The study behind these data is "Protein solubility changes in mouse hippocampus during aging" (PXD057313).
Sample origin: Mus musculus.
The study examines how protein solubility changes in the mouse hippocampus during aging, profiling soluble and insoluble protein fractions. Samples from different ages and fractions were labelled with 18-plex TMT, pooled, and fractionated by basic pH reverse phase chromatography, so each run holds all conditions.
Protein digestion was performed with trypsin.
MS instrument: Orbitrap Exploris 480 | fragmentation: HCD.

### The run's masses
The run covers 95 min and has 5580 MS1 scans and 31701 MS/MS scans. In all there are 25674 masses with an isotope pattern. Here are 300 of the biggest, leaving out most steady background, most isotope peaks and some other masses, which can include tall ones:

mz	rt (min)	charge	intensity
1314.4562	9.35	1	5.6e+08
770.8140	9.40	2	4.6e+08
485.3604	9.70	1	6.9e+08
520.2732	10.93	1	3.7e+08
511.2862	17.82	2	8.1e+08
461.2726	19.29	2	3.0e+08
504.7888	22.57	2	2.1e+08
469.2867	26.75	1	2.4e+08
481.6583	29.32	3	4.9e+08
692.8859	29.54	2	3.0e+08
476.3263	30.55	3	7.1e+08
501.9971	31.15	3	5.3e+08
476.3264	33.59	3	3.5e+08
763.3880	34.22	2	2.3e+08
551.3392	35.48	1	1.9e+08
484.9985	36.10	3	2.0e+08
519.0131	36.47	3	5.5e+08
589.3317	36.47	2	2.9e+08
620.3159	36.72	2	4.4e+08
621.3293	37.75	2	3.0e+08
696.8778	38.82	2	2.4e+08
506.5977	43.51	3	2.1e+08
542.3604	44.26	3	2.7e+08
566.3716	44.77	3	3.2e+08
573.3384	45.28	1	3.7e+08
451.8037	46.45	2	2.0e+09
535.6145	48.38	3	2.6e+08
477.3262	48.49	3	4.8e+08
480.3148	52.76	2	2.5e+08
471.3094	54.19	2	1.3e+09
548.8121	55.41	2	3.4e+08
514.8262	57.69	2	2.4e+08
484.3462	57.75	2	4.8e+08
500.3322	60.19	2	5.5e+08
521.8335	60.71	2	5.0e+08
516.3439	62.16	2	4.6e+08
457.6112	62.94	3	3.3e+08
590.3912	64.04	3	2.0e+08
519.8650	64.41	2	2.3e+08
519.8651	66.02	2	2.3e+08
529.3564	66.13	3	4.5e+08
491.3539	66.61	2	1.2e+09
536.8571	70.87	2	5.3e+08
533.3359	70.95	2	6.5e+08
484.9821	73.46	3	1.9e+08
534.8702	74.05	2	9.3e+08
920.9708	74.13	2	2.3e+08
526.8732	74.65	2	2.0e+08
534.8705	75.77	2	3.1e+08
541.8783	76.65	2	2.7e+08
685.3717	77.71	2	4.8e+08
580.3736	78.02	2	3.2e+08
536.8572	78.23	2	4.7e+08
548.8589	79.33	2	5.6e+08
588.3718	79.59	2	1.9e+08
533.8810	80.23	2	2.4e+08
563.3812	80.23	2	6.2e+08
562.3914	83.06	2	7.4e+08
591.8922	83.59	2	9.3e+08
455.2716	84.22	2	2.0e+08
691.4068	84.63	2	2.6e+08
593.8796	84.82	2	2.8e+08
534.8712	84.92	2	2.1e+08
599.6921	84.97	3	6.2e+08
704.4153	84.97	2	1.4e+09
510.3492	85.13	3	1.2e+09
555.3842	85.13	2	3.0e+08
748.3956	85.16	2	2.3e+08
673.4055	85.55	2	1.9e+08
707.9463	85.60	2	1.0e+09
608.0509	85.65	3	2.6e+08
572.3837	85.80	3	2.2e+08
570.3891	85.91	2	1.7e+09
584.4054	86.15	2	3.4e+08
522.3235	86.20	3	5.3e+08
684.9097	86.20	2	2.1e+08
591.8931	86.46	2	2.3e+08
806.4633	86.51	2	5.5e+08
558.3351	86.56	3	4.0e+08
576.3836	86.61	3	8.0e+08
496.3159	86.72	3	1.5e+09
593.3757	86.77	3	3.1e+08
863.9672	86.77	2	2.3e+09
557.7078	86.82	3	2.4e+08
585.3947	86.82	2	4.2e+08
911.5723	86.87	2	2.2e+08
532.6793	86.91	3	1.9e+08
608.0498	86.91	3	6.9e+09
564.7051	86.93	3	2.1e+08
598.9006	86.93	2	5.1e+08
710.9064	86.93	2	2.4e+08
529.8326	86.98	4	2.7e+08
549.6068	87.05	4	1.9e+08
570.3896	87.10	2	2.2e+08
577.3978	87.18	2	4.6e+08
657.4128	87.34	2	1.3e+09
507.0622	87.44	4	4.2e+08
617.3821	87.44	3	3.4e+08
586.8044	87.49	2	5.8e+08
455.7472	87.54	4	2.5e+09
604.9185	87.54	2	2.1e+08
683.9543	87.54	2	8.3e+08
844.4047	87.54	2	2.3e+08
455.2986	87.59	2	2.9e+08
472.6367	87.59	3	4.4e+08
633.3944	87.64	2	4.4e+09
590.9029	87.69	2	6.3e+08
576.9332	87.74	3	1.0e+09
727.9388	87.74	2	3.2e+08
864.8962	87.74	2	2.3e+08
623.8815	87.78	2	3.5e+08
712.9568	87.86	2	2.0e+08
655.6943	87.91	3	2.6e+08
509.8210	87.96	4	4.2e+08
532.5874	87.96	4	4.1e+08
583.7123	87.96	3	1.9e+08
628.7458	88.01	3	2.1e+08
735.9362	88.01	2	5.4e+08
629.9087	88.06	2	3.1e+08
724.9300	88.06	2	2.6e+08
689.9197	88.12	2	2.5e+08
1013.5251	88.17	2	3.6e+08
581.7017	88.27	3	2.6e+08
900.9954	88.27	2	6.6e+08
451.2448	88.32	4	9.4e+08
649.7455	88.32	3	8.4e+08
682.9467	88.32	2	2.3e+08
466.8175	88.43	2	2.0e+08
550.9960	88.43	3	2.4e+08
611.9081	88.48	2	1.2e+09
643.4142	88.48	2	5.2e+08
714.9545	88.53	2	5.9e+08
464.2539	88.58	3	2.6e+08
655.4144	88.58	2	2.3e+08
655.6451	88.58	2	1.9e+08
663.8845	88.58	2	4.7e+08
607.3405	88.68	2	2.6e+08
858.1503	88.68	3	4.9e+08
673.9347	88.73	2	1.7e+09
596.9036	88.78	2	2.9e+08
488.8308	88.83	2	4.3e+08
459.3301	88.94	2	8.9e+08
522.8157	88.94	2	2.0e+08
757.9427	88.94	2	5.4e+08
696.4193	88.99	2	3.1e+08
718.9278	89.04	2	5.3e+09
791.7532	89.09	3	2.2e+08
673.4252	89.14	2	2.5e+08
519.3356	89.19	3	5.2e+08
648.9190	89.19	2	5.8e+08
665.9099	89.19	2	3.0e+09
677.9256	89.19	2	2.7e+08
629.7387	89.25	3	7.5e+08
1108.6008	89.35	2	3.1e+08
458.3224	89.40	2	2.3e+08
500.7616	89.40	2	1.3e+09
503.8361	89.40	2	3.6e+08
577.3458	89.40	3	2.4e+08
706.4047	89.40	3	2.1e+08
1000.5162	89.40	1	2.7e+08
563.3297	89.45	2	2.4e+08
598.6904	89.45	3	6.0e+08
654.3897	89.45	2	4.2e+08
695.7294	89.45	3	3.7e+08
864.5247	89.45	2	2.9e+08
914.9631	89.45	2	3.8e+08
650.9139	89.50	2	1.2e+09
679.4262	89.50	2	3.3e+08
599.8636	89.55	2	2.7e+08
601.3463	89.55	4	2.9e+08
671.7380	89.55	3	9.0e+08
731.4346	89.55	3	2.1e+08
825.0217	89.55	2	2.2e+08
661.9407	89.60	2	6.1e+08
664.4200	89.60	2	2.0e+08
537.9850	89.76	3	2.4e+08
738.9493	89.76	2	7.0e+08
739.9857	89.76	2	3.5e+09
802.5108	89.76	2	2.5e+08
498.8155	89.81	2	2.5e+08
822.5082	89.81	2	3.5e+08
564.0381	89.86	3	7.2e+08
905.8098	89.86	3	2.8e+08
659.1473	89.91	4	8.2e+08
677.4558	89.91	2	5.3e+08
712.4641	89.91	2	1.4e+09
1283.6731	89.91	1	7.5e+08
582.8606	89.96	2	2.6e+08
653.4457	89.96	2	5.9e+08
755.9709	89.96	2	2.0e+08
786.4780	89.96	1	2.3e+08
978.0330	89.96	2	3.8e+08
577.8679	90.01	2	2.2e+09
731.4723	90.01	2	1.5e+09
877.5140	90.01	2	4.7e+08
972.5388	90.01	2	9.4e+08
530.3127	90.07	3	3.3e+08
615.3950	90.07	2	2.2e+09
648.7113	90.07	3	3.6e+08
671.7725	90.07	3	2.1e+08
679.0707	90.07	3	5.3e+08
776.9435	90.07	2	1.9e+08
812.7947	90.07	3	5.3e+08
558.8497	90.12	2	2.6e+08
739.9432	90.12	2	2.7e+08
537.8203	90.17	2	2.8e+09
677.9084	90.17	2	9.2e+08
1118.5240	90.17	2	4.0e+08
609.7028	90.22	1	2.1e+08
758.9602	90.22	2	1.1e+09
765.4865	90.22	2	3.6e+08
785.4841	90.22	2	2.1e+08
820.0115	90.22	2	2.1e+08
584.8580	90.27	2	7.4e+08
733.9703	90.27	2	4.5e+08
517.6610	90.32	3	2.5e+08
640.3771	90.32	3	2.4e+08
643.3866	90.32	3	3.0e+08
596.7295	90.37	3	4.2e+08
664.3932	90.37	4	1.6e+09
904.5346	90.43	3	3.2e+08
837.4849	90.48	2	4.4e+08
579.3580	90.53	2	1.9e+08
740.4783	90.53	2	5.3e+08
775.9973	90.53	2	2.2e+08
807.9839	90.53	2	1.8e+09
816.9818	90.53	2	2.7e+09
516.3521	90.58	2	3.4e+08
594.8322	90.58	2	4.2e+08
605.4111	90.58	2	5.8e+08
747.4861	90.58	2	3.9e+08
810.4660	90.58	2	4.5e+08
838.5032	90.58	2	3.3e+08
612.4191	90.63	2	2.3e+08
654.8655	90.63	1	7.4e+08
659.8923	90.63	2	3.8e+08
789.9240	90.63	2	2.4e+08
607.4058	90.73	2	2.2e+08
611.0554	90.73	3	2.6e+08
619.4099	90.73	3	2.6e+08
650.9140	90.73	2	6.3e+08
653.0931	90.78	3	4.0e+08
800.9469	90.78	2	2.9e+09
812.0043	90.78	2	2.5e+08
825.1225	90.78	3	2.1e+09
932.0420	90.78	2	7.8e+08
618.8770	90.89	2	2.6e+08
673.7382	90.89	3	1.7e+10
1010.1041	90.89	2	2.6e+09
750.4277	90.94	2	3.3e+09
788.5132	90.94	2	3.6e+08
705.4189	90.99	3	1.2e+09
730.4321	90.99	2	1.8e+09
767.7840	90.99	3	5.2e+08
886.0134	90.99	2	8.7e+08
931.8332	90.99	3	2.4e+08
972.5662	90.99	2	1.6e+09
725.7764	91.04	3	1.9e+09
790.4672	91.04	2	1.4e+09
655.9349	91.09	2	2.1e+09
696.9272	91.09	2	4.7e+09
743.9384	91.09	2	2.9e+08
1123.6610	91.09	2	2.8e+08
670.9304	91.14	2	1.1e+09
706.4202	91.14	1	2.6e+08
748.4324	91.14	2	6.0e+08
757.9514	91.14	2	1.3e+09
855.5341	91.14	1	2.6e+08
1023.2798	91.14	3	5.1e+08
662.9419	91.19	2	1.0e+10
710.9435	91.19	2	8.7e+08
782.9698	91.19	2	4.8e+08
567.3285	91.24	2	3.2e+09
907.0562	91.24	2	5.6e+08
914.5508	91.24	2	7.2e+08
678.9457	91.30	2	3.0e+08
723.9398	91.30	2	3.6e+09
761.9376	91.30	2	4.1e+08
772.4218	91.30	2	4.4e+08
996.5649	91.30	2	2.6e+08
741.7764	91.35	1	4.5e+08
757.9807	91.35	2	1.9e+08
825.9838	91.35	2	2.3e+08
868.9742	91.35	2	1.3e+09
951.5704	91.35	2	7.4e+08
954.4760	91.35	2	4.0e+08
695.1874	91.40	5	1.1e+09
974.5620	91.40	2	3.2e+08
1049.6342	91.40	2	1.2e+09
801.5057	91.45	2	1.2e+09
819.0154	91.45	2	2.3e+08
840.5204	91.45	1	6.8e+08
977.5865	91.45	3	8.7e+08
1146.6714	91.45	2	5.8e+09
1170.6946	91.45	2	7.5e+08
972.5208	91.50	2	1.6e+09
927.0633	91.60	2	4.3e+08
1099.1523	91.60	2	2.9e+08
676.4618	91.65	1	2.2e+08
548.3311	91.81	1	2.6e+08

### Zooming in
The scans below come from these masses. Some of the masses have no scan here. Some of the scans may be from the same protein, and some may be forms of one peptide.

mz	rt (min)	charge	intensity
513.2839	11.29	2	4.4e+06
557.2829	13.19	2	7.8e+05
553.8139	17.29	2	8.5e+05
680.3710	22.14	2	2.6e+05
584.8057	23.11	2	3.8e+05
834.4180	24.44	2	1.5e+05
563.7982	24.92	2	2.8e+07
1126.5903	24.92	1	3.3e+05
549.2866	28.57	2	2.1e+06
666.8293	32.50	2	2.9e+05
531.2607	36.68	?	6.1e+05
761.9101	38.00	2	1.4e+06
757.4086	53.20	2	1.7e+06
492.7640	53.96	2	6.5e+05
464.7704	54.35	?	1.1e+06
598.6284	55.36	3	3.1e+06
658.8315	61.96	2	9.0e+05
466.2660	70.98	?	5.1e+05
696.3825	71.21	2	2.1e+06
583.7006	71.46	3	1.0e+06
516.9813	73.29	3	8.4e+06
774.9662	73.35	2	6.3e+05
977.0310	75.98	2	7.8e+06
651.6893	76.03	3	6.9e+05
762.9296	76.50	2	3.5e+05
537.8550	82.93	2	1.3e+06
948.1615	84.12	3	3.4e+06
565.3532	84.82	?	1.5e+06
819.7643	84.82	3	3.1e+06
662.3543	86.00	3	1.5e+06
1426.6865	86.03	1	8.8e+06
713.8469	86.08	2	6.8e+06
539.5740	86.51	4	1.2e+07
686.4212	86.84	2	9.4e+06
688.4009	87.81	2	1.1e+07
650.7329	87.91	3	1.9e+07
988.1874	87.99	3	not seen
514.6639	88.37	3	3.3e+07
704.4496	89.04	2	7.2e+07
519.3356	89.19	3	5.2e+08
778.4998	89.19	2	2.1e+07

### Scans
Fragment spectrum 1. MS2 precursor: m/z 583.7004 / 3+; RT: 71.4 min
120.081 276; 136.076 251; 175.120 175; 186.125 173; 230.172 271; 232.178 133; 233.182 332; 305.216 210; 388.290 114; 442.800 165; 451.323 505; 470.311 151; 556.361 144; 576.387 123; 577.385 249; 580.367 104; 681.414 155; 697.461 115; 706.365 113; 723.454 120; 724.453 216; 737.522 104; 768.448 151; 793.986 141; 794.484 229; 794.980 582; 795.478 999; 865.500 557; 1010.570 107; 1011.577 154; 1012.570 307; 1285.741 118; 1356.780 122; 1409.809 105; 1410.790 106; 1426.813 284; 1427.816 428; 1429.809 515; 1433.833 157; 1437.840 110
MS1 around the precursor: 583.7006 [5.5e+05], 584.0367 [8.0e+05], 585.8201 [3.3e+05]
Sequence: [+304.2071]-K[+304.2071]FPSTEK[+304.2071]
Assignment confidence: firm
Protein: Pleckstrin homology domain-containing family O member 1 (Plekho1, Q9JIY0)
What each peak is:
120.081,imm F
305.216,intact tag
442.800,b2²⁺
451.323,y1
580.367,y2
681.414,y3
737.522,b1
768.448,y4
865.500,y5
1012.570,y6

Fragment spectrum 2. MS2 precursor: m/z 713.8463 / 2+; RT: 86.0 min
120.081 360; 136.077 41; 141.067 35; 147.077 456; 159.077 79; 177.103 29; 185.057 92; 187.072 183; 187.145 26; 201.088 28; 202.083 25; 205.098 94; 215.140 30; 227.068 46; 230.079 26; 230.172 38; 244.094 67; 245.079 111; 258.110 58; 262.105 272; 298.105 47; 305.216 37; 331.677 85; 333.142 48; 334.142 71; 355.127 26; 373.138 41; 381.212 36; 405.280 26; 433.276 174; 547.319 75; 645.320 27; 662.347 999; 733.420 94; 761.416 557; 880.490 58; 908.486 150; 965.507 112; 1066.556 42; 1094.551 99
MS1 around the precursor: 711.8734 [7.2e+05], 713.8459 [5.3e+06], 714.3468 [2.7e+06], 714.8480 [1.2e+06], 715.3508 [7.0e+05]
Sequence: [+304.2071]-QNDVFGEADQ
Assignment confidence: firm
Protein: Rab GDP dissociation inhibitor alpha (Gdi1, P50396)
What each peak is:
120.081,imm F
147.077,y1
159.077,GE-CO internal
177.103,FG-CO internal
187.072,GE internal
201.088,EA internal
202.083,ND-CO internal
205.098,FG internal
230.079,ND internal
244.094,y2-H2O
245.079,y2-NH3
258.110,GEA internal
262.105,y2
305.216,intact tag
333.142,y3
334.142,FGE internal
373.138,GEAD internal
405.280,a1
433.276,b1
547.319,b2
645.320,b3-NH3
662.347,b3
733.420,a4
761.416,b4
880.490,a5
908.486,b5
965.507,b6
1066.556,a7
1094.551,b7

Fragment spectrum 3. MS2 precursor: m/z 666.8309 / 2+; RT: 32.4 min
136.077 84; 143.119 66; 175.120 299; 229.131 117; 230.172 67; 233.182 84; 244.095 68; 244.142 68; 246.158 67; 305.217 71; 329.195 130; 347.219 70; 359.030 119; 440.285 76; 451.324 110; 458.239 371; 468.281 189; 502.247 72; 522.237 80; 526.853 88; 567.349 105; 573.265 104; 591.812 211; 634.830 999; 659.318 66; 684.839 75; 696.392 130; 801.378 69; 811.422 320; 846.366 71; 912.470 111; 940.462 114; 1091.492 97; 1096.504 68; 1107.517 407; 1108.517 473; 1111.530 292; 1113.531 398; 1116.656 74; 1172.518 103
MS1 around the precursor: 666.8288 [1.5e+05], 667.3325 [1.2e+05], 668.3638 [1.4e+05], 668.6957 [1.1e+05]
Sequence: [+304.2071]-YVEDEM[+15.9949]AR
Assignment confidence: firm
Protein: Structural maintenance of chromosomes flexible hinge domain-containing protein 1 (Smchd1, Q6P5D8)
What each peak is:
136.077,imm Y
175.120,y1
229.131,y2-NH3
246.158,y2
305.217,intact tag
329.195,y3-CH4SO
440.285,a1
458.239,y4-CH4SO
468.281,b1
522.237,y4
567.349,b2
573.265,y5-CH4SO
634.830,precursor-CH4SO²⁺
696.392,b3
801.378,y7-CH4SO
811.422,b4
912.470,a5
940.462,b5

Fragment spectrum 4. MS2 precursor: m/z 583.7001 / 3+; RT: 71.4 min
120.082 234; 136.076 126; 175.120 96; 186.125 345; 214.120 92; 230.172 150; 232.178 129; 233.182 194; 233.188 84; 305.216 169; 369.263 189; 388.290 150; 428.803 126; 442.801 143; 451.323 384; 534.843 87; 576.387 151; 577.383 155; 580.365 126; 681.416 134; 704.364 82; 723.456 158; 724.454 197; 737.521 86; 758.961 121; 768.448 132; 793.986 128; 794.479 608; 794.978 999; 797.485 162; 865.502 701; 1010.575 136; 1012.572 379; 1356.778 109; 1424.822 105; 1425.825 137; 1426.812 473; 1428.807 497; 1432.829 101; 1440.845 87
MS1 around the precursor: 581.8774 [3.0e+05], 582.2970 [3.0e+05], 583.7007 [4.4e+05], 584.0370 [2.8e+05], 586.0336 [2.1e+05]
The same precursor as scan 1 and at about the same time. Shared peaks include scan 1's b1, b2²⁺, y1, y2, y3, y4, y5 and y6.
Sequence: [+304.2071]-K[+304.2071]FPSTEK[+304.2071]
Assignment confidence: firm
Protein: Pleckstrin homology domain-containing family O member 1 (Plekho1, Q9JIY0)
What each peak is:
120.082,imm F
305.216,intact tag
369.263,b1²⁺
442.801,b2²⁺
451.323,y1
534.843,b4²⁺
580.365,y2
681.416,y3
737.521,b1
768.448,y4
865.502,y5
1012.572,y6

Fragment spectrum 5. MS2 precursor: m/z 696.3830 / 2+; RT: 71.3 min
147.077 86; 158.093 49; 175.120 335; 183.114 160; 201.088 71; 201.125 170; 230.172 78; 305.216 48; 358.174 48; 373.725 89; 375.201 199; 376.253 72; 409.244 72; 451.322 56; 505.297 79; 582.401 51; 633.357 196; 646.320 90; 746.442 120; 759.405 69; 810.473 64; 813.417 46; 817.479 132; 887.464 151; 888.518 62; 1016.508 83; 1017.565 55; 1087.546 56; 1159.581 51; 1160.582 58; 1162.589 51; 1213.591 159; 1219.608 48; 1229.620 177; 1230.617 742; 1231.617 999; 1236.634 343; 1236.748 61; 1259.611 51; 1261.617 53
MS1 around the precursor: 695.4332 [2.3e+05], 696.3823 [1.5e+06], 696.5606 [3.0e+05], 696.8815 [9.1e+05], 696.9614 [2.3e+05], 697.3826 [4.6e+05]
Sequence: [+304.2071]-AEQLAAEAER
Assignment confidence: firm
Protein: Pre-mRNA-splicing factor SYF1 (Xab2, Q9DCD2)
What each peak is:
158.093,y1-NH3
175.120,y1
305.216,intact tag
358.174,y3-NH3
375.201,y3
376.253,b1
505.297,b2
633.357,b3
646.320,y6
746.442,b4
759.405,y7
817.479,b5
887.464,y8
888.518,b6
1016.508,y9
1017.565,b7

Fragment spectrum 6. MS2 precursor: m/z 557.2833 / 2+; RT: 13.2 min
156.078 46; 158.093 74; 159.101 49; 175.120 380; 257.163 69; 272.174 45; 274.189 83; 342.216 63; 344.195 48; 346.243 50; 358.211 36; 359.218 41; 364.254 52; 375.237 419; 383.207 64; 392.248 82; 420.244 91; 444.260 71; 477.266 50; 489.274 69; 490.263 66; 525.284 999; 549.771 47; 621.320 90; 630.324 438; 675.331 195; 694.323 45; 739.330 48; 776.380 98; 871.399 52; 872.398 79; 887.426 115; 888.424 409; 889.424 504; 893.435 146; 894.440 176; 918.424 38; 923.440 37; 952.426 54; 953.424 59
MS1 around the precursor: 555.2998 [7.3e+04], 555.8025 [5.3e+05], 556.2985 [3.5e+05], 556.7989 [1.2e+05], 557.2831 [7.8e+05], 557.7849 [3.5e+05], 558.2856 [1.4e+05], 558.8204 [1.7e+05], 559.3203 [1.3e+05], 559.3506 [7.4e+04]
Sequence: [+304.2071]-DGM[+15.9949]DTVR
Assignment confidence: firm
Protein: E3 SUMO-protein ligase RanBP2 (Ranbp2, Q9ERU9)
What each peak is:
158.093,y1-NH3
175.120,y1
257.163,y2-NH3
274.189,y2
358.211,y3-NH3
375.237,y3
392.248,a1
420.244,b1
477.266,b2
490.263,y4
525.284,precursor-CH4SO²⁺
630.324,y6-CH4SO
675.331,b4-CH4SO
694.323,y6
739.330,b4
776.380,b5-CH4SO

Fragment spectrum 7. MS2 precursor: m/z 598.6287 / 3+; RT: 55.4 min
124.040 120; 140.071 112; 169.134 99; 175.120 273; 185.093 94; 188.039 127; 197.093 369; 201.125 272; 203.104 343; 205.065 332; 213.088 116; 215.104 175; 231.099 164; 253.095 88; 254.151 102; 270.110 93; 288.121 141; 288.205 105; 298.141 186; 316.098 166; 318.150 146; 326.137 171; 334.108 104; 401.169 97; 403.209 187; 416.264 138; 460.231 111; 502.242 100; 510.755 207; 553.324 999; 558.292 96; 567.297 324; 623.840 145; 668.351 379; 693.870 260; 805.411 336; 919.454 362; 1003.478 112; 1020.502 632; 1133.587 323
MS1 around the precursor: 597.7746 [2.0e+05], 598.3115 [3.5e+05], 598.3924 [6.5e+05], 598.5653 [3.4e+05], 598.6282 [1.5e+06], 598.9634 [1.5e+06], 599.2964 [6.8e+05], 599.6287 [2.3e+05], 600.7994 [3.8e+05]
Sequence: [+42.0106]-ATEGM[+15.9949]ILTNHDHQIR
Assignment confidence: firm
Protein: Gephyrin (Gphn, Q8BUV3)
What each peak is:
175.120,y1
197.093,b2-H2O
203.104,TE-CO internal
205.065,GM[+15.9949] internal
213.088,TE-H2O internal
215.104,b2
231.099,TE internal
253.095,HD internal
270.110,TEG-H2O internal
288.121,TEG internal
288.205,y2
316.098,EGM[+15.9949]-H2O internal
318.150,GM[+15.9949]I internal
326.137,b3-H2O
334.108,EGM[+15.9949] internal
401.169,b4
403.209,y6²⁺
416.264,y3
460.231,y7²⁺
502.242,y8-NH3²⁺
510.755,y8²⁺
553.324,y4
558.292,y9-H2O²⁺
567.297,y9²⁺
623.840,y10²⁺
668.351,y5
805.411,y6
919.454,y7
1003.478,y8-NH3
1020.502,y8
1133.587,y9

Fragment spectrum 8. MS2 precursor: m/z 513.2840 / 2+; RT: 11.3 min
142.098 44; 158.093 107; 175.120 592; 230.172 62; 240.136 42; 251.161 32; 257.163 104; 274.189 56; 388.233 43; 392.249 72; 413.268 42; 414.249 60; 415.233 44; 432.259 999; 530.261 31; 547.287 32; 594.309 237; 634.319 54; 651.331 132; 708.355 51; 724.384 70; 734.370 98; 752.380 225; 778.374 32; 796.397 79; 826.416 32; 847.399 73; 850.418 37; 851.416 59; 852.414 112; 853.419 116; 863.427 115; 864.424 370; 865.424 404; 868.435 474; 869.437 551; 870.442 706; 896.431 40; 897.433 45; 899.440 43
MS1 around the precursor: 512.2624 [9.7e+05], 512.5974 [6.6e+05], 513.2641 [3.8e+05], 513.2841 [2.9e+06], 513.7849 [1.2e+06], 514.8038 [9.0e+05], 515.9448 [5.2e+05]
Sequence: [+304.2071]-SSDGTVR
Assignment confidence: firm
Protein: Magnesium-dependent phosphatase 1 (Mdp1, Q9D967)
What each peak is:
158.093,y1-NH3
175.120,y1
257.163,y2-NH3
274.189,y2
392.249,b1
414.249,y4-H2O
415.233,y4-NH3
432.259,y4
530.261,y5-NH3
547.287,y5
594.309,b3
634.319,y6
651.331,b4
724.384,a5
734.370,b5-H2O
752.380,b5

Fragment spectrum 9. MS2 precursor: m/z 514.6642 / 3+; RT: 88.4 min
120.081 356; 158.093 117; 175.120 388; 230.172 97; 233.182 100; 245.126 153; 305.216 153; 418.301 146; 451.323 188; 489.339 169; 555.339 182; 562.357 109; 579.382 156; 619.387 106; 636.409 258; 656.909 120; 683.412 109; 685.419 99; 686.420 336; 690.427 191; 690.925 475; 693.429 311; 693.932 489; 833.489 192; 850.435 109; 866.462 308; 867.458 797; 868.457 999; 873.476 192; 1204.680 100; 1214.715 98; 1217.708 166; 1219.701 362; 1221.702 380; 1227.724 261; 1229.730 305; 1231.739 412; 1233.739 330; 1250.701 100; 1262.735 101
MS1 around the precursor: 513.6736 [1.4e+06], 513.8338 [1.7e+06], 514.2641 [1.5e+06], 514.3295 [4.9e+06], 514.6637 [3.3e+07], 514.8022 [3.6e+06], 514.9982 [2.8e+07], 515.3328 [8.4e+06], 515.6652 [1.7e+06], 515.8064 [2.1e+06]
Sequence: [+304.2071]-IREFIQK[+304.2071]
Assignment confidence: good
Alternative assignments: [+304.2071]-IREFLQK[+304.2071] - speculative
Mass alone cannot separate the I and L versions.
Protein: Sodium channel protein type 2 subunit alpha (Scn2a, B1AWN6) (or a close relative)
What each peak is under the best match:
120.081,imm F
305.216,intact tag
418.301,b1
451.323,y1
562.357,y2-NH3
579.382,y2
685.419,b3-H2O
686.420,b3-NH3
833.489,b4-NH3

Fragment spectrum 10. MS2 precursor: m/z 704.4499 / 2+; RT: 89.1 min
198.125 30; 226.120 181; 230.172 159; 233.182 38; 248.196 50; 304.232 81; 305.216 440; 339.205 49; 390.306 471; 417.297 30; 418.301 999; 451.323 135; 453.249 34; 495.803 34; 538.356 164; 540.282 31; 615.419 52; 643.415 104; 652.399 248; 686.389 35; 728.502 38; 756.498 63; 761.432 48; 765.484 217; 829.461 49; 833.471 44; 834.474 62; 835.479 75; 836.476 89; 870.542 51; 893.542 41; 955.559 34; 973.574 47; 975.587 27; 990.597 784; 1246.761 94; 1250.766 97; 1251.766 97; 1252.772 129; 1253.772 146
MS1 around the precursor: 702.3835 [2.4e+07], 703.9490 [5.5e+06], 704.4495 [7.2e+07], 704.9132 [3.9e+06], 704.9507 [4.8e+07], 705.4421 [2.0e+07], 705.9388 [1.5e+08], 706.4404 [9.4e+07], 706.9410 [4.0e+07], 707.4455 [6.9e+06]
Sequence: [+304.2071]-LPQLNSK[+304.2071]
Assignment confidence: tentative
Alternative assignments: [+304.2071]-IPQLNSK[+304.2071] - tentative
Mass alone cannot separate the I and L versions.
Protein: G2/mitotic-specific cyclin-B2 (Ccnb2, P30276) (or a close relative)
What each peak is under the best match:
198.125,PQ-CO internal
226.120,PQ internal
305.216,intact tag
339.205,PQL internal
390.306,a1
418.301,b1
451.323,y1
453.249,PQLN internal
495.803,y6²⁺
538.356,y2
540.282,PQLNS internal
615.419,a3
643.415,b3
652.399,y3
728.502,a4
756.498,b4
765.484,y4
870.542,b5
893.542,y5
973.574,y6-NH3
990.597,y6

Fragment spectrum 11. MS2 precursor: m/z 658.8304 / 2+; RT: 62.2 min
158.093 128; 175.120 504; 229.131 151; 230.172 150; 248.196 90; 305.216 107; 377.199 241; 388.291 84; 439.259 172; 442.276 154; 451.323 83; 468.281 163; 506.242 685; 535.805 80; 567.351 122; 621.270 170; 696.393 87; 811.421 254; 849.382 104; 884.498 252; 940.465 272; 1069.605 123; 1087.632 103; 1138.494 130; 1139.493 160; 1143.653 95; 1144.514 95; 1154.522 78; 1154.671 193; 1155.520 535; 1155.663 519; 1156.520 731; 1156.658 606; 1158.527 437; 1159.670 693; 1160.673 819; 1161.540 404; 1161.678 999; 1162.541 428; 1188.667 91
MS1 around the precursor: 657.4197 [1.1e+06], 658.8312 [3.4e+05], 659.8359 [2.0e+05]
Compared with scan 3, this peptide measures about 16.00 Da lighter. Recurring here: scan 3's b1, b2, b3, b4, b5 and y1. Moved by the same mass: scan 3's y4 to 506.242.
Sequence: [+304.2071]-YVEDEMAR
Assignment confidence: firm
Protein: Structural maintenance of chromosomes flexible hinge domain-containing protein 1 (Smchd1, Q6P5D8)
What each peak is:
158.093,y1-NH3
175.120,y1
229.131,y2-NH3
305.216,intact tag
377.199,y3
468.281,b1
506.242,y4
567.351,b2
621.270,y5
696.393,b3
811.421,b4
849.382,y7
940.465,b5

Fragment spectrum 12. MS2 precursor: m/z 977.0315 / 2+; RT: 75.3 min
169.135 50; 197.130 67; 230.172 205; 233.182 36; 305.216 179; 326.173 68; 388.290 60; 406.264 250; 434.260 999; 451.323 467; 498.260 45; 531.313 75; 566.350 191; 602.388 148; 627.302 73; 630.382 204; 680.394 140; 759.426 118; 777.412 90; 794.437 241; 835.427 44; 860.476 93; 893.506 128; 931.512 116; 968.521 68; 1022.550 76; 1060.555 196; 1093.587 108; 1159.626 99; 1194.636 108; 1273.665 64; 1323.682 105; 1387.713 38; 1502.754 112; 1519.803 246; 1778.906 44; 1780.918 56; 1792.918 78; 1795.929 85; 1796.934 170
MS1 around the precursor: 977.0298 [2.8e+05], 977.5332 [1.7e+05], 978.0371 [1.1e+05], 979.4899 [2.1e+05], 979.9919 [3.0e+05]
Sequence: [+304.2071]-EPVETAEVNNDK[+304.2071]
Assignment confidence: firm
Protein: Anamorsin (Ciapin1, Q8WTY4)
What each peak is:
169.135,PV-CO internal
197.130,PV internal
305.216,intact tag
326.173,PVE internal
406.264,a1
434.260,b1
451.323,y1
498.260,PVETA internal
531.313,b2
566.350,y2
602.388,a3
627.302,PVETAE internal
630.382,b3
680.394,y3
759.426,b4
777.412,y4-NH3
794.437,y4
860.476,b5
893.506,y5
931.512,b6
968.521,precursor-NH3²⁺
1022.550,y6
1060.555,b7
1093.587,y7
1159.626,b8
1194.636,y8
1273.665,b9
1323.682,y9
1387.713,b10
1519.803,y11

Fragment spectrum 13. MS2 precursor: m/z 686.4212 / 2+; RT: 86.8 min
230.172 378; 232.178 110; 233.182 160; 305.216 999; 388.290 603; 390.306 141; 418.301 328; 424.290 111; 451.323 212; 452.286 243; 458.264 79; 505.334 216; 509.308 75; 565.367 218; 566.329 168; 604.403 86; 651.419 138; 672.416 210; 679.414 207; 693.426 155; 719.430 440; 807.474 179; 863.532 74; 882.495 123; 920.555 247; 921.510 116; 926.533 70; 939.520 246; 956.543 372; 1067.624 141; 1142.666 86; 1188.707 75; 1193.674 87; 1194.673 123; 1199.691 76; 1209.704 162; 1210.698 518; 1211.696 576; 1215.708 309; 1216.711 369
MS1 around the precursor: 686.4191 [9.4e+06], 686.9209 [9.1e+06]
Sequence: [+304.2071]-FGGLQNK[+304.2071]
Assignment confidence: firm
Protein: Structural maintenance of chromosomes flexible hinge domain-containing protein 1 (Smchd1, Q6P5D8)
What each peak is:
305.216,intact tag
424.290,a1
451.323,y1
452.286,b1
509.308,b2
565.367,y2
566.329,b3
651.419,a4
679.414,b4
693.426,y3
807.474,b5
863.532,y5
920.555,y6
921.510,b6

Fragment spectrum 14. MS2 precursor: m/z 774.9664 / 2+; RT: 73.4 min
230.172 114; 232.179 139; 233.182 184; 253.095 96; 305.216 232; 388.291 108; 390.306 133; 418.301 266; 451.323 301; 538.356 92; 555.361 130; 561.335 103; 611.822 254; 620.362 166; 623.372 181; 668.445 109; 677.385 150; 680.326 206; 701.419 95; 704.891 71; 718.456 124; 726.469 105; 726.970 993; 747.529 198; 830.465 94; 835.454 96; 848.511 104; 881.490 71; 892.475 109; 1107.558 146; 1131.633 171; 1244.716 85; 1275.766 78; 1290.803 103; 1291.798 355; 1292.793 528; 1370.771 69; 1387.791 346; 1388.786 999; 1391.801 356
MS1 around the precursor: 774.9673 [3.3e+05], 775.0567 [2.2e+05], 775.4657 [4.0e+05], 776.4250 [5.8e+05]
Sequence: [+304.2071]-IHLMQNGK[+304.2071]
Assignment confidence: good
Protein: Synaptotagmin-1 (Syt1, P46096) (or a close relative)
What each peak is:
305.216,intact tag
390.306,a1
418.301,b1
451.323,y1
555.361,b2
668.445,b3
881.490,y5
1131.633,y7

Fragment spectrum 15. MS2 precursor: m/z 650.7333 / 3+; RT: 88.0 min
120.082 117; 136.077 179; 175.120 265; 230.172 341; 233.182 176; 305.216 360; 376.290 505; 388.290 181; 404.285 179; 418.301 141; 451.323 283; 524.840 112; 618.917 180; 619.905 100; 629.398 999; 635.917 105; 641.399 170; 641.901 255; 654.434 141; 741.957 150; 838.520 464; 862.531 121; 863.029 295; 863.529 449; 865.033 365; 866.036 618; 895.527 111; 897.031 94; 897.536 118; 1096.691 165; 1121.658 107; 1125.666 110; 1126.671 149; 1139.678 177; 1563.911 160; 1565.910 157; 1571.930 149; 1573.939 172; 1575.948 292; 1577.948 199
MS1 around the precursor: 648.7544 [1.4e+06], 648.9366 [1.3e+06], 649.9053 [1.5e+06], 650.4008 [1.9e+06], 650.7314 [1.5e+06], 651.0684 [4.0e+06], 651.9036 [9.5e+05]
Sequence: [+304.2071]-VM[+15.9949]EK[+304.2071]PSPLLVGR
Assignment confidence: good
Protein: Ras GTPase-activating protein-binding protein 1 (G3bp1, P97855) (or a close relative)
What each peak is:
175.120,y1
305.216,intact tag
376.290,a1
404.285,b1
629.398,precursor-CH4SO³⁺
635.917,y9²⁺
654.434,y6
838.520,y8

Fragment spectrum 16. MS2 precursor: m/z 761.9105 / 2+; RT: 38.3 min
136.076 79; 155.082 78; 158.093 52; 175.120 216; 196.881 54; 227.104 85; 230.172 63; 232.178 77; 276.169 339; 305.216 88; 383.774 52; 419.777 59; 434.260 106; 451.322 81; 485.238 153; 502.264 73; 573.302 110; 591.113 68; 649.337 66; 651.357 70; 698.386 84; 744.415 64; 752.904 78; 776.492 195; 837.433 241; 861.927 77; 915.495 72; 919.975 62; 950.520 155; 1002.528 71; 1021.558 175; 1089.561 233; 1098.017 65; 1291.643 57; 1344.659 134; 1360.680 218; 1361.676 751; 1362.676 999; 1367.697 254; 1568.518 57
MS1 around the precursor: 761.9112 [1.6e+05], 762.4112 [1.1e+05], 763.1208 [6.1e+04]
Sequence: [+304.2071]-ESSGTAIAPETR
Assignment confidence: firm
Protein: NEDD4-like E3 ubiquitin-protein ligase WWP2 (Wwp2, Q9DBH0)
What each peak is:
158.093,y1-NH3
175.120,y1
276.169,y2
305.216,intact tag
434.260,b1
485.238,y4-NH3
502.264,y4
573.302,y5
752.904,precursor-H2O²⁺
837.433,b6
915.495,y9
950.520,b7
1002.528,y10
1021.558,b8
1089.561,y11

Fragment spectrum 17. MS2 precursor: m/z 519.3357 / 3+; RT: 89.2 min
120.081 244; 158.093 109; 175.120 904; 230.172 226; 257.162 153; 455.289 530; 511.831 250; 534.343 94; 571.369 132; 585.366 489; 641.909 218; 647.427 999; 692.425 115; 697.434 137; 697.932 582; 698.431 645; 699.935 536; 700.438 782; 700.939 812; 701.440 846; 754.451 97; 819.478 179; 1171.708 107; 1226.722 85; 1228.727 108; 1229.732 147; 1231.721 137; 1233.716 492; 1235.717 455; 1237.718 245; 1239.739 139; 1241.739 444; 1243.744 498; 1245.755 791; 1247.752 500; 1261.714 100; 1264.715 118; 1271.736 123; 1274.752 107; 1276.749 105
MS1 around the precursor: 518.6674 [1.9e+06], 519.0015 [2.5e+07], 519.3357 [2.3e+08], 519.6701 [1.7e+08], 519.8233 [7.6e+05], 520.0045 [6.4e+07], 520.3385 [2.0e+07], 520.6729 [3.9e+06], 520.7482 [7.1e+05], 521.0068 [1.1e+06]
Sequence: [+304.2071]-K[+304.2071]GDIFLVR
Assignment confidence: firm
Protein: Transitional endoplasmic reticulum ATPase (Vcp, Q01853)
What each peak is:
120.081,imm F
158.093,y1-NH3
175.120,y1
257.162,y2-NH3
455.289,b3²⁺
511.831,b4²⁺
534.343,y4
585.366,b5²⁺
641.909,b6²⁺
647.427,y5
819.478,y7

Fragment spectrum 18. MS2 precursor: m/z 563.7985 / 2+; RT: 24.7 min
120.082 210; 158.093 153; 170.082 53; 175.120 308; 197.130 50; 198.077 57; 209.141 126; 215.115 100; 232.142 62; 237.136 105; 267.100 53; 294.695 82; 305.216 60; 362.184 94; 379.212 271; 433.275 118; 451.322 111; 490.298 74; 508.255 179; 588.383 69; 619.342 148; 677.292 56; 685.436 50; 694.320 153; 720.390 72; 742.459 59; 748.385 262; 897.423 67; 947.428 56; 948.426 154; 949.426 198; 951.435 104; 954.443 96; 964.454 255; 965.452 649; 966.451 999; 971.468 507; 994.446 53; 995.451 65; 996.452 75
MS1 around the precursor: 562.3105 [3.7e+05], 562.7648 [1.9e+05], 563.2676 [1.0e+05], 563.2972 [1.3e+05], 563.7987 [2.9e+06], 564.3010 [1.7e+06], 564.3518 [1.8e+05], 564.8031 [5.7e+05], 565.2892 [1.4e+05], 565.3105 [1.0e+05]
Sequence: [+304.2071]-QGEEFGR
Assignment confidence: firm
Protein: Adenylate kinase isoenzyme 5 (Ak5, Q920P5)
What each peak is:
120.082,imm F
158.093,y1-NH3
175.120,y1
215.115,y2-NH3
232.142,y2
305.216,intact tag
362.184,y3-NH3
379.212,y3
433.275,b1
490.298,b2
508.255,y4
619.342,b3
677.292,y6-NH3
694.320,y6
720.390,a4
748.385,b4

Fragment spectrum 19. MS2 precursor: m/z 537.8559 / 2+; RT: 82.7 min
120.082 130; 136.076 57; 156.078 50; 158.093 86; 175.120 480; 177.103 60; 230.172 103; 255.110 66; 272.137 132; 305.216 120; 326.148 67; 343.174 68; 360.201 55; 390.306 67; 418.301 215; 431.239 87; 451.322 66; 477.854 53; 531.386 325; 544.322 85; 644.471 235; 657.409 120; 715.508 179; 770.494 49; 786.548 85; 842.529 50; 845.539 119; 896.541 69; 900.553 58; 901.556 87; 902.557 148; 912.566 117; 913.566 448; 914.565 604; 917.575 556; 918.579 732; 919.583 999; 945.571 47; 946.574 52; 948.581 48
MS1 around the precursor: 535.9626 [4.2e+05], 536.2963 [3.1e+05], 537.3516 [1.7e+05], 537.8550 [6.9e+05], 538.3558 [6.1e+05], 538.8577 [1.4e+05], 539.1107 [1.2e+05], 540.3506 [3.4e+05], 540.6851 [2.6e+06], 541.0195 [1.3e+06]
Sequence: [+304.2071]-LILAANR
Assignment confidence: firm
Protein: Transport and Golgi organization 2 homolog (Tango2, P54797)
What each peak is:
158.093,y1-NH3
175.120,y1
272.137,y2-NH3
305.216,intact tag
343.174,y3-NH3
360.201,y3
390.306,a1
418.301,b1
431.239,y4
531.386,b2
544.322,y5
644.471,b3
657.409,y6
715.508,b4
786.548,b5

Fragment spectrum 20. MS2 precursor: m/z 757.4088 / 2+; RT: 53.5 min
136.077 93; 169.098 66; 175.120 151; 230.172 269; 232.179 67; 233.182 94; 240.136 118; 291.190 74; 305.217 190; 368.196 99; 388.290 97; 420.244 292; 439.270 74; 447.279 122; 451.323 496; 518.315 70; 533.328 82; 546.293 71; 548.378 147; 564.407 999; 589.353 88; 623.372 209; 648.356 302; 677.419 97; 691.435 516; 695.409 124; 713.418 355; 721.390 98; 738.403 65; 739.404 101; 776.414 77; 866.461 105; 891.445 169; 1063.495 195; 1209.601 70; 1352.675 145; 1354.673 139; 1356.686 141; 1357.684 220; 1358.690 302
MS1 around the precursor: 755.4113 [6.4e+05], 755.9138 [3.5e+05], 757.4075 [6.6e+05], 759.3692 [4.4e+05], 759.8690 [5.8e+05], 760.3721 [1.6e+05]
Sequence: [+304.2071]-DLDQDGDK[+304.2071]
Assignment confidence: firm
Protein: 45 kDa calcium-binding protein (Sdf4, Q61112)
What each peak is:
305.217,intact tag
420.244,b1
451.323,y1
533.328,b2
623.372,y3
648.356,b3
738.403,y4
776.414,b4
866.461,y5
891.445,b5
1063.495,b7

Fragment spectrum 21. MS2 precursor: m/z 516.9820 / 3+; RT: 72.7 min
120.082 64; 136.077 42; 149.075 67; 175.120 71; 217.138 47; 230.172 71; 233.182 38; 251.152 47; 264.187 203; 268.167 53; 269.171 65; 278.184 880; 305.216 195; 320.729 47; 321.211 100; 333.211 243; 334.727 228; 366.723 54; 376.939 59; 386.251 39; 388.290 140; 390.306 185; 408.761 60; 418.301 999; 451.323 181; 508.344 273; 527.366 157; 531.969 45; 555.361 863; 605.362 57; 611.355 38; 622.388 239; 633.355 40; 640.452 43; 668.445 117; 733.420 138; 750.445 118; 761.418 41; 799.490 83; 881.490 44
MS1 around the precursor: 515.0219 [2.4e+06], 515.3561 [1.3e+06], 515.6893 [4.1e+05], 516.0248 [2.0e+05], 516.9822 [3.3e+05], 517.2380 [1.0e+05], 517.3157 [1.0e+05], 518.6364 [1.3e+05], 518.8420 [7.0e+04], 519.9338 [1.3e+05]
Same neutral mass as scan 14, in a different charge state. The peaks in common include that scan's b1, b2, b3, y1 and y5.
Sequence: [+304.2071]-IHLMQNGK[+304.2071]
Assignment confidence: firm
Protein: Synaptotagmin-1 (Syt1, P46096) (or a close relative)
What each peak is:
251.152,HL internal
278.184,b2²⁺
305.216,intact tag
334.727,b3²⁺
390.306,a1
418.301,b1
451.323,y1
508.344,y2
527.366,a2
555.361,b2
605.362,y3-NH3
622.388,y3
640.452,a3
668.445,b3
733.420,y4-NH3
750.445,y4
799.490,b4
881.490,y5

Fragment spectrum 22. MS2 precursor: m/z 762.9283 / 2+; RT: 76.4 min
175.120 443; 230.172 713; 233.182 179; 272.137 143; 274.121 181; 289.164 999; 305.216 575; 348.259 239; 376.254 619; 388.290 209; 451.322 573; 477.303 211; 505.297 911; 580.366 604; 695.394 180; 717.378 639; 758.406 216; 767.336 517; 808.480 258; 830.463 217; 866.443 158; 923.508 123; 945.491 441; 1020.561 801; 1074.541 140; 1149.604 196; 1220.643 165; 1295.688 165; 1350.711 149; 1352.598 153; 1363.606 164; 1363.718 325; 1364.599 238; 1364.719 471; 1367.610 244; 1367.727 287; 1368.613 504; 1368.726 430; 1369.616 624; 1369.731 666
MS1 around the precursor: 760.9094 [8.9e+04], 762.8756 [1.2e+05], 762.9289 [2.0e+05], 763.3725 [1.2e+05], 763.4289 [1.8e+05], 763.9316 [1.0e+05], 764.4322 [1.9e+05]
Sequence: [+304.2071]-AEPDLDEK[+304.2071]
Assignment confidence: firm
Protein: Heparan-alpha-glucosaminide N-acetyltransferase (Hgsnat, Q3UDW8)
What each peak is:
305.216,intact tag
348.259,a1
376.254,b1
451.322,y1
477.303,a2
505.297,b2
580.366,y2
695.394,y3
717.378,b4
808.480,y4
830.463,b5
923.508,y5
945.491,b6
1020.561,y6
1074.541,b7
1149.604,y7

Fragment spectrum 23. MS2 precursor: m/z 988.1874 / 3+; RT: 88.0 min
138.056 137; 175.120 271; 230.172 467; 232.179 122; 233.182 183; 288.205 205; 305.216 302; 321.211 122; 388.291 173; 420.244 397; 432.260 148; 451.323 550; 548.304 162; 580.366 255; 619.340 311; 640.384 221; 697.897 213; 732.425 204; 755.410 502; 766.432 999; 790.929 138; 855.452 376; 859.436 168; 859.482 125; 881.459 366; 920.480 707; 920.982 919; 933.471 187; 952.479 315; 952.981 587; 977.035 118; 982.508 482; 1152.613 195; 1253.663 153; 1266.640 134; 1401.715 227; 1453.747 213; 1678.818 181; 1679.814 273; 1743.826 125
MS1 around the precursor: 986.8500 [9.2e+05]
Sequence: [+304.2071]-DQALK[+304.2071]DDDAETGLTDGEEK[+304.2071]
Assignment confidence: firm
Protein: Synaptotagmin-1 (Syt1, P46096)
What each peak is:
305.216,intact tag
420.244,b1
451.323,y1
548.304,b2
580.366,y2
619.340,b3
640.384,b6²⁺
697.897,b7²⁺
732.425,b4
755.410,b8²⁺
766.432,y4
790.929,b9²⁺
855.452,b10²⁺
881.459,y5
982.508,y6
1152.613,y8
1253.663,y9
1453.747,y11

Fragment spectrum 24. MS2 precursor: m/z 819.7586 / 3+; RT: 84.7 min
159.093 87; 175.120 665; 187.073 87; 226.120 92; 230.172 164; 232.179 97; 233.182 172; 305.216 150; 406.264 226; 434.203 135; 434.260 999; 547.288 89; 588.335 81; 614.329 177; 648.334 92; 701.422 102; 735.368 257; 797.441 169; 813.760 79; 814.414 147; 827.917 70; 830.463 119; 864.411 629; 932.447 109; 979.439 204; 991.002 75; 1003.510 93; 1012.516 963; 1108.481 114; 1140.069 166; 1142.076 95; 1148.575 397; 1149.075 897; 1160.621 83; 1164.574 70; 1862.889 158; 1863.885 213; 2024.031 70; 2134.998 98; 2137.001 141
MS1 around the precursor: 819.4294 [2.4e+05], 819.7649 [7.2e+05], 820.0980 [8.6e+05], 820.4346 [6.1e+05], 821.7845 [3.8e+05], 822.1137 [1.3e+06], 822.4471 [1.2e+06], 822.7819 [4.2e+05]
Sequence: [+304.2071]-EPGLESK[+304.2071]EDESTISGDR
Assignment confidence: good
Protein: Myosin phosphatase Rho-interacting protein (Mprip, Q5SWZ5)
What each peak is:
175.120,y1
305.216,intact tag
406.264,a1
434.203,y4
434.260,b1
547.288,y5
588.335,b3
648.334,y6
701.422,b4
735.368,y7
797.441,b9²⁺
813.760,precursor-H2O³⁺
814.414,y12²⁺
830.463,b5
864.411,y8
979.439,y9
1003.510,y16-H2O²⁺
1012.516,y16²⁺
1108.481,y10
1142.076,b16²⁺
2024.031,y16

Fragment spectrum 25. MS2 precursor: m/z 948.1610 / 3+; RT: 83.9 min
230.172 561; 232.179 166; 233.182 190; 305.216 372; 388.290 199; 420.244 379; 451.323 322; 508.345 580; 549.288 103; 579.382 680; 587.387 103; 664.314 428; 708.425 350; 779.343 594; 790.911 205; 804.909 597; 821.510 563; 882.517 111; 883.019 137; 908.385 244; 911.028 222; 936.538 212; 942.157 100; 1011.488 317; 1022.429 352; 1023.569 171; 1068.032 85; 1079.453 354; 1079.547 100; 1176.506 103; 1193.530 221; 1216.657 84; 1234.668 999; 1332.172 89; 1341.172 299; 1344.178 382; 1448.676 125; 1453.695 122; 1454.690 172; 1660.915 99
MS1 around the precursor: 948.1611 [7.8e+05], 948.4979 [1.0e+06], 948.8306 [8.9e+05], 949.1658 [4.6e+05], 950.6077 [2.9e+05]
Sequence: [+304.2071]-DEDDENGPK[+304.2071]PNSDLEAGK[+304.2071]
Assignment confidence: firm
Protein: Sodium channel protein type 2 subunit alpha (Scn2a, B1AWN6)
What each peak is:
305.216,intact tag
420.244,b1
451.323,y1
508.345,y2
549.288,b2
579.382,y3
587.387,GPK[+304.2071] internal
664.314,b3
708.425,y4
779.343,b4
804.909,b9²⁺
821.510,y5
882.517,y11²⁺
883.019,y11²⁺ M+1
908.385,b5
911.028,y12²⁺
936.538,y6
942.157,precursor-H2O³⁺
1011.488,b13²⁺
1022.429,b6
1023.569,y7
1068.032,b14²⁺
1079.453,b7
1176.506,b8
1216.657,y9-H2O
1234.668,y9

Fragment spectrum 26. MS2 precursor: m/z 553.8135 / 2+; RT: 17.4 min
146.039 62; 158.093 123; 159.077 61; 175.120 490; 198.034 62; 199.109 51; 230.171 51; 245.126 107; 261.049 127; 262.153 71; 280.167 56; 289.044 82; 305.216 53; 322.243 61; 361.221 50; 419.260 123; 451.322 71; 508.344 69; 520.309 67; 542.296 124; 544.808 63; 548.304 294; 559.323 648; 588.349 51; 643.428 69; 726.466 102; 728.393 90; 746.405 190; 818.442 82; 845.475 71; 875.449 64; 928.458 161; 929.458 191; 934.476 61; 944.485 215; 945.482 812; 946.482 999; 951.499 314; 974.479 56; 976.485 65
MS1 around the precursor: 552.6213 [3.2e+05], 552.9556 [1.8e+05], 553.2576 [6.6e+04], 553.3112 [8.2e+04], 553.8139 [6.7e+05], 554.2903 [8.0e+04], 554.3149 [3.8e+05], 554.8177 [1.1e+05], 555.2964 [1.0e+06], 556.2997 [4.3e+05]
Sequence: [+304.2071]-NEPTVSR
Assignment confidence: fair
Protein: E3 SUMO-protein ligase RanBP2 (Ranbp2, Q9ERU9), if the peptide is right
What each peak is:
158.093,y1-NH3
175.120,y1
245.126,y2-NH3
262.153,y2
280.167,y5²⁺
305.216,intact tag
361.221,y3
419.260,b1
520.309,a2
542.296,y5-NH3
544.808,precursor-H2O²⁺
548.304,b2
559.323,y5
728.393,b4-H2O
746.405,b4
845.475,b5

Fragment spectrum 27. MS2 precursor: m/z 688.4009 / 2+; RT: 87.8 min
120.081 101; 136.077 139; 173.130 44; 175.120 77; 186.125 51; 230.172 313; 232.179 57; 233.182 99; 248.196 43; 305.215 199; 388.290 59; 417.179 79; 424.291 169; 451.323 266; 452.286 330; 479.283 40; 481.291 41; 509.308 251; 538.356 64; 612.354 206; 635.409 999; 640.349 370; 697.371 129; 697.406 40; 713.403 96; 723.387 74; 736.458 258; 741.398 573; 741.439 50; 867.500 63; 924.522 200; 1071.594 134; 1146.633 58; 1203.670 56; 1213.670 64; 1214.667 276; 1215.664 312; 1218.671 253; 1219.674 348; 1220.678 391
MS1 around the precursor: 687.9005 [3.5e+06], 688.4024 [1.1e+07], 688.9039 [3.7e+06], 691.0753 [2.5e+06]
Sequence: [+304.2071]-FGMTPSK[+304.2071]
Assignment confidence: firm
Protein: Transitional endoplasmic reticulum ATPase (Vcp, Q01853)
What each peak is:
120.081,imm F
305.215,intact tag
424.291,a1
451.323,y1
452.286,b1
509.308,b2
538.356,y2
612.354,a3
635.409,y3
640.349,b3
713.403,a4
723.387,b4-H2O
736.458,y4
741.398,b4
867.500,y5
924.522,y6

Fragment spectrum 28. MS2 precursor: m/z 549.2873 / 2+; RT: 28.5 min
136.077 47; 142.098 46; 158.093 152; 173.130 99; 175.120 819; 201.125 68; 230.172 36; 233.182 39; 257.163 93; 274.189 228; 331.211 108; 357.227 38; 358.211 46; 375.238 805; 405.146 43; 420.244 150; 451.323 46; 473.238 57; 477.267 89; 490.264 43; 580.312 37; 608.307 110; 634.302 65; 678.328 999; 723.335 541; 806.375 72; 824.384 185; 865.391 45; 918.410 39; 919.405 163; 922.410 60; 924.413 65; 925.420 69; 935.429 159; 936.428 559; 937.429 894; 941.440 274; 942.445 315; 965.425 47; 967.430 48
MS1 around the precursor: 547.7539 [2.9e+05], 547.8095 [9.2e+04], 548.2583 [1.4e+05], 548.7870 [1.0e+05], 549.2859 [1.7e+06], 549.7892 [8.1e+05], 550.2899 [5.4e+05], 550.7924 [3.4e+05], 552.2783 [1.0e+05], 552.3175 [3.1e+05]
Against scan 6, this peptide measures about 15.99 Da lighter. Shared peaks include that scan's b1, b2, y1, y2, y3 and y4. Shifted by that mass: scan 6's b4 to 723.335, y6 to 678.328.
Sequence: [+304.2071]-DGMDTVR
Assignment confidence: firm
Protein: E3 SUMO-protein ligase RanBP2 (Ranbp2, Q9ERU9)
What each peak is:
158.093,y1-NH3
173.130,TV-CO internal
175.120,y1
201.125,TV internal
257.163,y2-NH3
274.189,y2
357.227,y3-H2O
358.211,y3-NH3
375.238,y3
405.146,GMDT internal
420.244,b1
473.238,y4-NH3
477.267,b2
490.264,y4
580.312,a3
608.307,b3
678.328,y6
723.335,b4
806.375,b5-H2O
824.384,b5

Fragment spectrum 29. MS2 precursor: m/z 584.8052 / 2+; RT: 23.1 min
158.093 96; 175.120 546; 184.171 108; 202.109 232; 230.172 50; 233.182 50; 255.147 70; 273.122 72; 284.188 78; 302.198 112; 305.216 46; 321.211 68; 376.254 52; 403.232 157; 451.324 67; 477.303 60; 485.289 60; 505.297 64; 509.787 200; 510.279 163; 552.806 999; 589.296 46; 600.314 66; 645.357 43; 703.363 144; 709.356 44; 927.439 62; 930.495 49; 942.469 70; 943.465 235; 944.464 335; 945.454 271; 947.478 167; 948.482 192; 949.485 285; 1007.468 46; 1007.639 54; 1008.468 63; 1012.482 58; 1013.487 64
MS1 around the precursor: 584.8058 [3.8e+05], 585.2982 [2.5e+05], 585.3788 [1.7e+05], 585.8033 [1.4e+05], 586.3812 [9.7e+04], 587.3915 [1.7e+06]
Sequence: [+304.2071]-AEM[+15.9949]GLGDR
Assignment confidence: firm
Protein: Sodium-dependent phosphate transporter 1 (Slc20a1, Q61609)
What each peak is:
158.093,y1-NH3
175.120,y1
273.122,y2-NH3
305.216,intact tag
376.254,b1
477.303,a2
505.297,b2
552.806,precursor-CH4SO²⁺
600.314,y6-CH4SO
645.357,b4-CH4SO
709.356,b4

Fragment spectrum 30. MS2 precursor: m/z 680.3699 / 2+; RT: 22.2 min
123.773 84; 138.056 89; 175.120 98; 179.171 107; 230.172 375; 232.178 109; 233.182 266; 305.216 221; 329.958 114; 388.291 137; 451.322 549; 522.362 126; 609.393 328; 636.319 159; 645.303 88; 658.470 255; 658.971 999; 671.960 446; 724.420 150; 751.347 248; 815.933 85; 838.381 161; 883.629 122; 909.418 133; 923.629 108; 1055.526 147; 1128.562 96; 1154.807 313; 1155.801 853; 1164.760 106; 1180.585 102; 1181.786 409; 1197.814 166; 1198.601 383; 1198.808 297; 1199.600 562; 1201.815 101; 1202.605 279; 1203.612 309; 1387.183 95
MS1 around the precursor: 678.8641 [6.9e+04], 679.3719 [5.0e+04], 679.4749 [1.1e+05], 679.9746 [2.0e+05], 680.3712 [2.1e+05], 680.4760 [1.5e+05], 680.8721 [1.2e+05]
Sequence: [+304.2071]-SEDDSAK[+304.2071]
Assignment confidence: good
Protein: DNA topoisomerase 2-beta (Top2b, Q64511)
What each peak is:
305.216,intact tag
451.322,y1
522.362,y2
609.393,y3
636.319,b3
724.420,y4
751.347,b4
838.381,b5
909.418,b6

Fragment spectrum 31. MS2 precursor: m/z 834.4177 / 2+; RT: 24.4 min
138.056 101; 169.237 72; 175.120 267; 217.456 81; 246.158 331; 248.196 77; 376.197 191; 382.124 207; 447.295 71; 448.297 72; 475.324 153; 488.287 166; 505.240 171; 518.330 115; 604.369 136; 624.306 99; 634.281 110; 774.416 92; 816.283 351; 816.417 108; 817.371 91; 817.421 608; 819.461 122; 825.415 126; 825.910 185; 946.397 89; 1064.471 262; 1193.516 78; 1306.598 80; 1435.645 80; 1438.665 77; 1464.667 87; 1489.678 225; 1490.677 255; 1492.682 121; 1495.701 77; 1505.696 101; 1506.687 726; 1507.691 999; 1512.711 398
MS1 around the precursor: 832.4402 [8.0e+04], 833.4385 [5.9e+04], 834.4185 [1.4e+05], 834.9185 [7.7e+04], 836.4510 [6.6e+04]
Sequence: [+304.2071]-GLETNSQEENSR
Assignment confidence: firm
Protein: FERM and PDZ domain-containing protein 1 (Frmpd1, A2AKB4)
What each peak is:
175.120,y1
376.197,y3
475.324,b2
505.240,y4
604.369,b3
634.281,y5
819.461,b5
825.415,precursor-H2O²⁺
825.910,precursor-NH3²⁺
946.397,y8-NH3
1064.471,y9
1193.516,y10
1306.598,y11

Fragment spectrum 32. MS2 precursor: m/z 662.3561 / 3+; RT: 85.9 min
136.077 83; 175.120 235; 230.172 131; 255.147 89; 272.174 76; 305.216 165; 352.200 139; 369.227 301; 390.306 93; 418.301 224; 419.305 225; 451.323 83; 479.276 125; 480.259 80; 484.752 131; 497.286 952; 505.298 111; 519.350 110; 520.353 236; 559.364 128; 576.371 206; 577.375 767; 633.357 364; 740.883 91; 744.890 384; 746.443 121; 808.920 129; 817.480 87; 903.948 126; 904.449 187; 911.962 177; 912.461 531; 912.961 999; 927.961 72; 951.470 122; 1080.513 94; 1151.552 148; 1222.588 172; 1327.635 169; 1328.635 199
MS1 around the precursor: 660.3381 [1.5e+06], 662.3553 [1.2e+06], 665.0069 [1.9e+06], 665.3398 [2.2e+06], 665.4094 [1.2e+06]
Against scan 5, this peptide measures about 593.30 Da heavier. Recurring here: that scan's b2, b3, b4, b5 and y1.
Sequence: [+304.2071]-AEQLAAEAERDQPPR
Assignment confidence: firm
Protein: Pre-mRNA-splicing factor SYF1 (Xab2, Q9DCD2)
What each peak is:
175.120,y1
255.147,y2-NH3
272.174,y2
305.216,intact tag
352.200,y3-NH3
369.227,y3
479.276,y4-H2O
480.259,y4-NH3
484.752,y8²⁺
497.286,y4
505.298,b2
633.357,b3
740.883,y13²⁺
744.890,b11²⁺
746.443,b4
808.920,b12²⁺
817.480,b5
951.470,y8-NH3
1080.513,y9-NH3
1151.552,y10-NH3
1222.588,y11-NH3

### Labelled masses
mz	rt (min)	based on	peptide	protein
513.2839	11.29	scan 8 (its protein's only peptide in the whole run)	[+304.2071]-SSDGTVR	Mdp1 (rests on one peptide)
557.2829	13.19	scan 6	[+304.2071]-DGM[+15.9949]DTVR	Ranbp2
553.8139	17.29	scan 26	[+304.2071]-NEPTVSR (uncertain)	Ranbp2, if the peptide is right
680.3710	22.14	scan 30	[+304.2071]-SEDDSAK[+304.2071]	Top2b
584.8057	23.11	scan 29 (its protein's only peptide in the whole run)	[+304.2071]-AEM[+15.9949]GLGDR	Slc20a1 (rests on one peptide)
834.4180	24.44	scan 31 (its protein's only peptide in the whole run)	[+304.2071]-GLETNSQEENSR	Frmpd1 (rests on one peptide)
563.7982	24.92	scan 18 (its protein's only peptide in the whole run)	[+304.2071]-QGEEFGR	Ak5 (rests on one peptide)
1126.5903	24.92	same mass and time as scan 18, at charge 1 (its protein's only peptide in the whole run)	[+304.2071]-QGEEFGR	Ak5 (rests on one peptide)
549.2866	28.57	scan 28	[+304.2071]-DGMDTVR	Ranbp2
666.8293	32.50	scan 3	[+304.2071]-YVEDEM[+15.9949]AR	Smchd1
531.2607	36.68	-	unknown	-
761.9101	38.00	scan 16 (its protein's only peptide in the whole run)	[+304.2071]-ESSGTAIAPETR	Wwp2 (rests on one peptide)
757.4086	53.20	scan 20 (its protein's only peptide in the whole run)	[+304.2071]-DLDQDGDK[+304.2071]	Sdf4 (rests on one peptide)
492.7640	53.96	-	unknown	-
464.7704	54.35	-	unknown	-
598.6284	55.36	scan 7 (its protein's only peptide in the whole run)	[+42.0106]-ATEGM[+15.9949]ILTNHDHQIR	Gphn (rests on one peptide)
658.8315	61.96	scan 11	[+304.2071]-YVEDEMAR	Smchd1
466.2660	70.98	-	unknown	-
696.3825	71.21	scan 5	[+304.2071]-AEQLAAEAER	Xab2
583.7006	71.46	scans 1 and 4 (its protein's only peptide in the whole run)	[+304.2071]-K[+304.2071]FPSTEK[+304.2071]	Plekho1 (rests on one peptide)
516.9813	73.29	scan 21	[+304.2071]-IHLMQNGK[+304.2071]	Syt1 (or a close relative)
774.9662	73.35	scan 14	[+304.2071]-IHLMQNGK[+304.2071]	Syt1 (or a close relative)
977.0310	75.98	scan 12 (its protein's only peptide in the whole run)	[+304.2071]-EPVETAEVNNDK[+304.2071]	Ciapin1 (rests on one peptide)
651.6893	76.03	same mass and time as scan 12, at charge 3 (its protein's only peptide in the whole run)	[+304.2071]-EPVETAEVNNDK[+304.2071]	Ciapin1 (rests on one peptide)
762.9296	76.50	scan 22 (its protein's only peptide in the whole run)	[+304.2071]-AEPDLDEK[+304.2071]	Hgsnat (rests on one peptide)
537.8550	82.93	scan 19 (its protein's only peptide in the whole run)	[+304.2071]-LILAANR	Tango2 (rests on one peptide)
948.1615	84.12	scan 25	[+304.2071]-DEDDENGPK[+304.2071]PNSDLEAGK[+304.2071]	Scn2a
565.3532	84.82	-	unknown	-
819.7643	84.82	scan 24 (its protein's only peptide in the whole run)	[+304.2071]-EPGLESK[+304.2071]EDESTISGDR	Mprip (rests on one peptide)
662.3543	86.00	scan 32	[+304.2071]-AEQLAAEAERDQPPR	Xab2
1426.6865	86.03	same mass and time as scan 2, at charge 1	[+304.2071]-QNDVFGEADQ	Gdi1
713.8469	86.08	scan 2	[+304.2071]-QNDVFGEADQ	Gdi1
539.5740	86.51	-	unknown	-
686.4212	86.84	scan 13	[+304.2071]-FGGLQNK[+304.2071]	Smchd1
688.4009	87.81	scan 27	[+304.2071]-FGMTPSK[+304.2071]	Vcp
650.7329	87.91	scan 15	[+304.2071]-VM[+15.9949]EK[+304.2071]PSPLLVGR	G3bp1 (or a close relative)
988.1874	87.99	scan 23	[+304.2071]-DQALK[+304.2071]DDDAETGLTDGEEK[+304.2071]	Syt1
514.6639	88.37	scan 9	[+304.2071]-IREFIQK[+304.2071]	Scn2a (or a close relative)
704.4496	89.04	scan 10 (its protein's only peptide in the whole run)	[+304.2071]-LPQLNSK[+304.2071] (I or L uncertain)	Ccnb2 (or a close relative) (rests on one peptide)
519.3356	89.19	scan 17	[+304.2071]-K[+304.2071]GDIFLVR	Vcp
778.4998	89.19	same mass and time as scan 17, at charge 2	[+304.2071]-K[+304.2071]GDIFLVR	Vcp

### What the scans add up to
- Scans 3, 11 and 13: 2 peptides of Structural maintenance of chromosomes flexible hinge domain-containing protein 1 (Smchd1, Q6P5D8). These scans cover residues 681-688 and 1874-1880 of its 2007 residues.
- Scans 5 and 32: 2 peptides of Pre-mRNA-splicing factor SYF1 (Xab2, Q9DCD2). These scans cover residues 776-790 of its 855 residues.
- Scans 9 and 25: 2 peptides of Sodium channel protein type 2 subunit alpha (Scn2a, B1AWN6). These scans cover residues 43-60 and 1022-1028 of its 2006 residues. 1 of the peptides could also come from a close relative.
- Scans 14, 21 and 23: 2 peptides of Synaptotagmin-1 (Syt1, P46096). These scans cover residues 115-133 and 314-321 of its 421 residues. 1 of the peptides could also come from a close relative.
- Scans 17 and 27: 2 peptides of Transitional endoplasmic reticulum ATPase (Vcp, Q01853). These scans cover residues 148-155 and 506-512 of its 806 residues.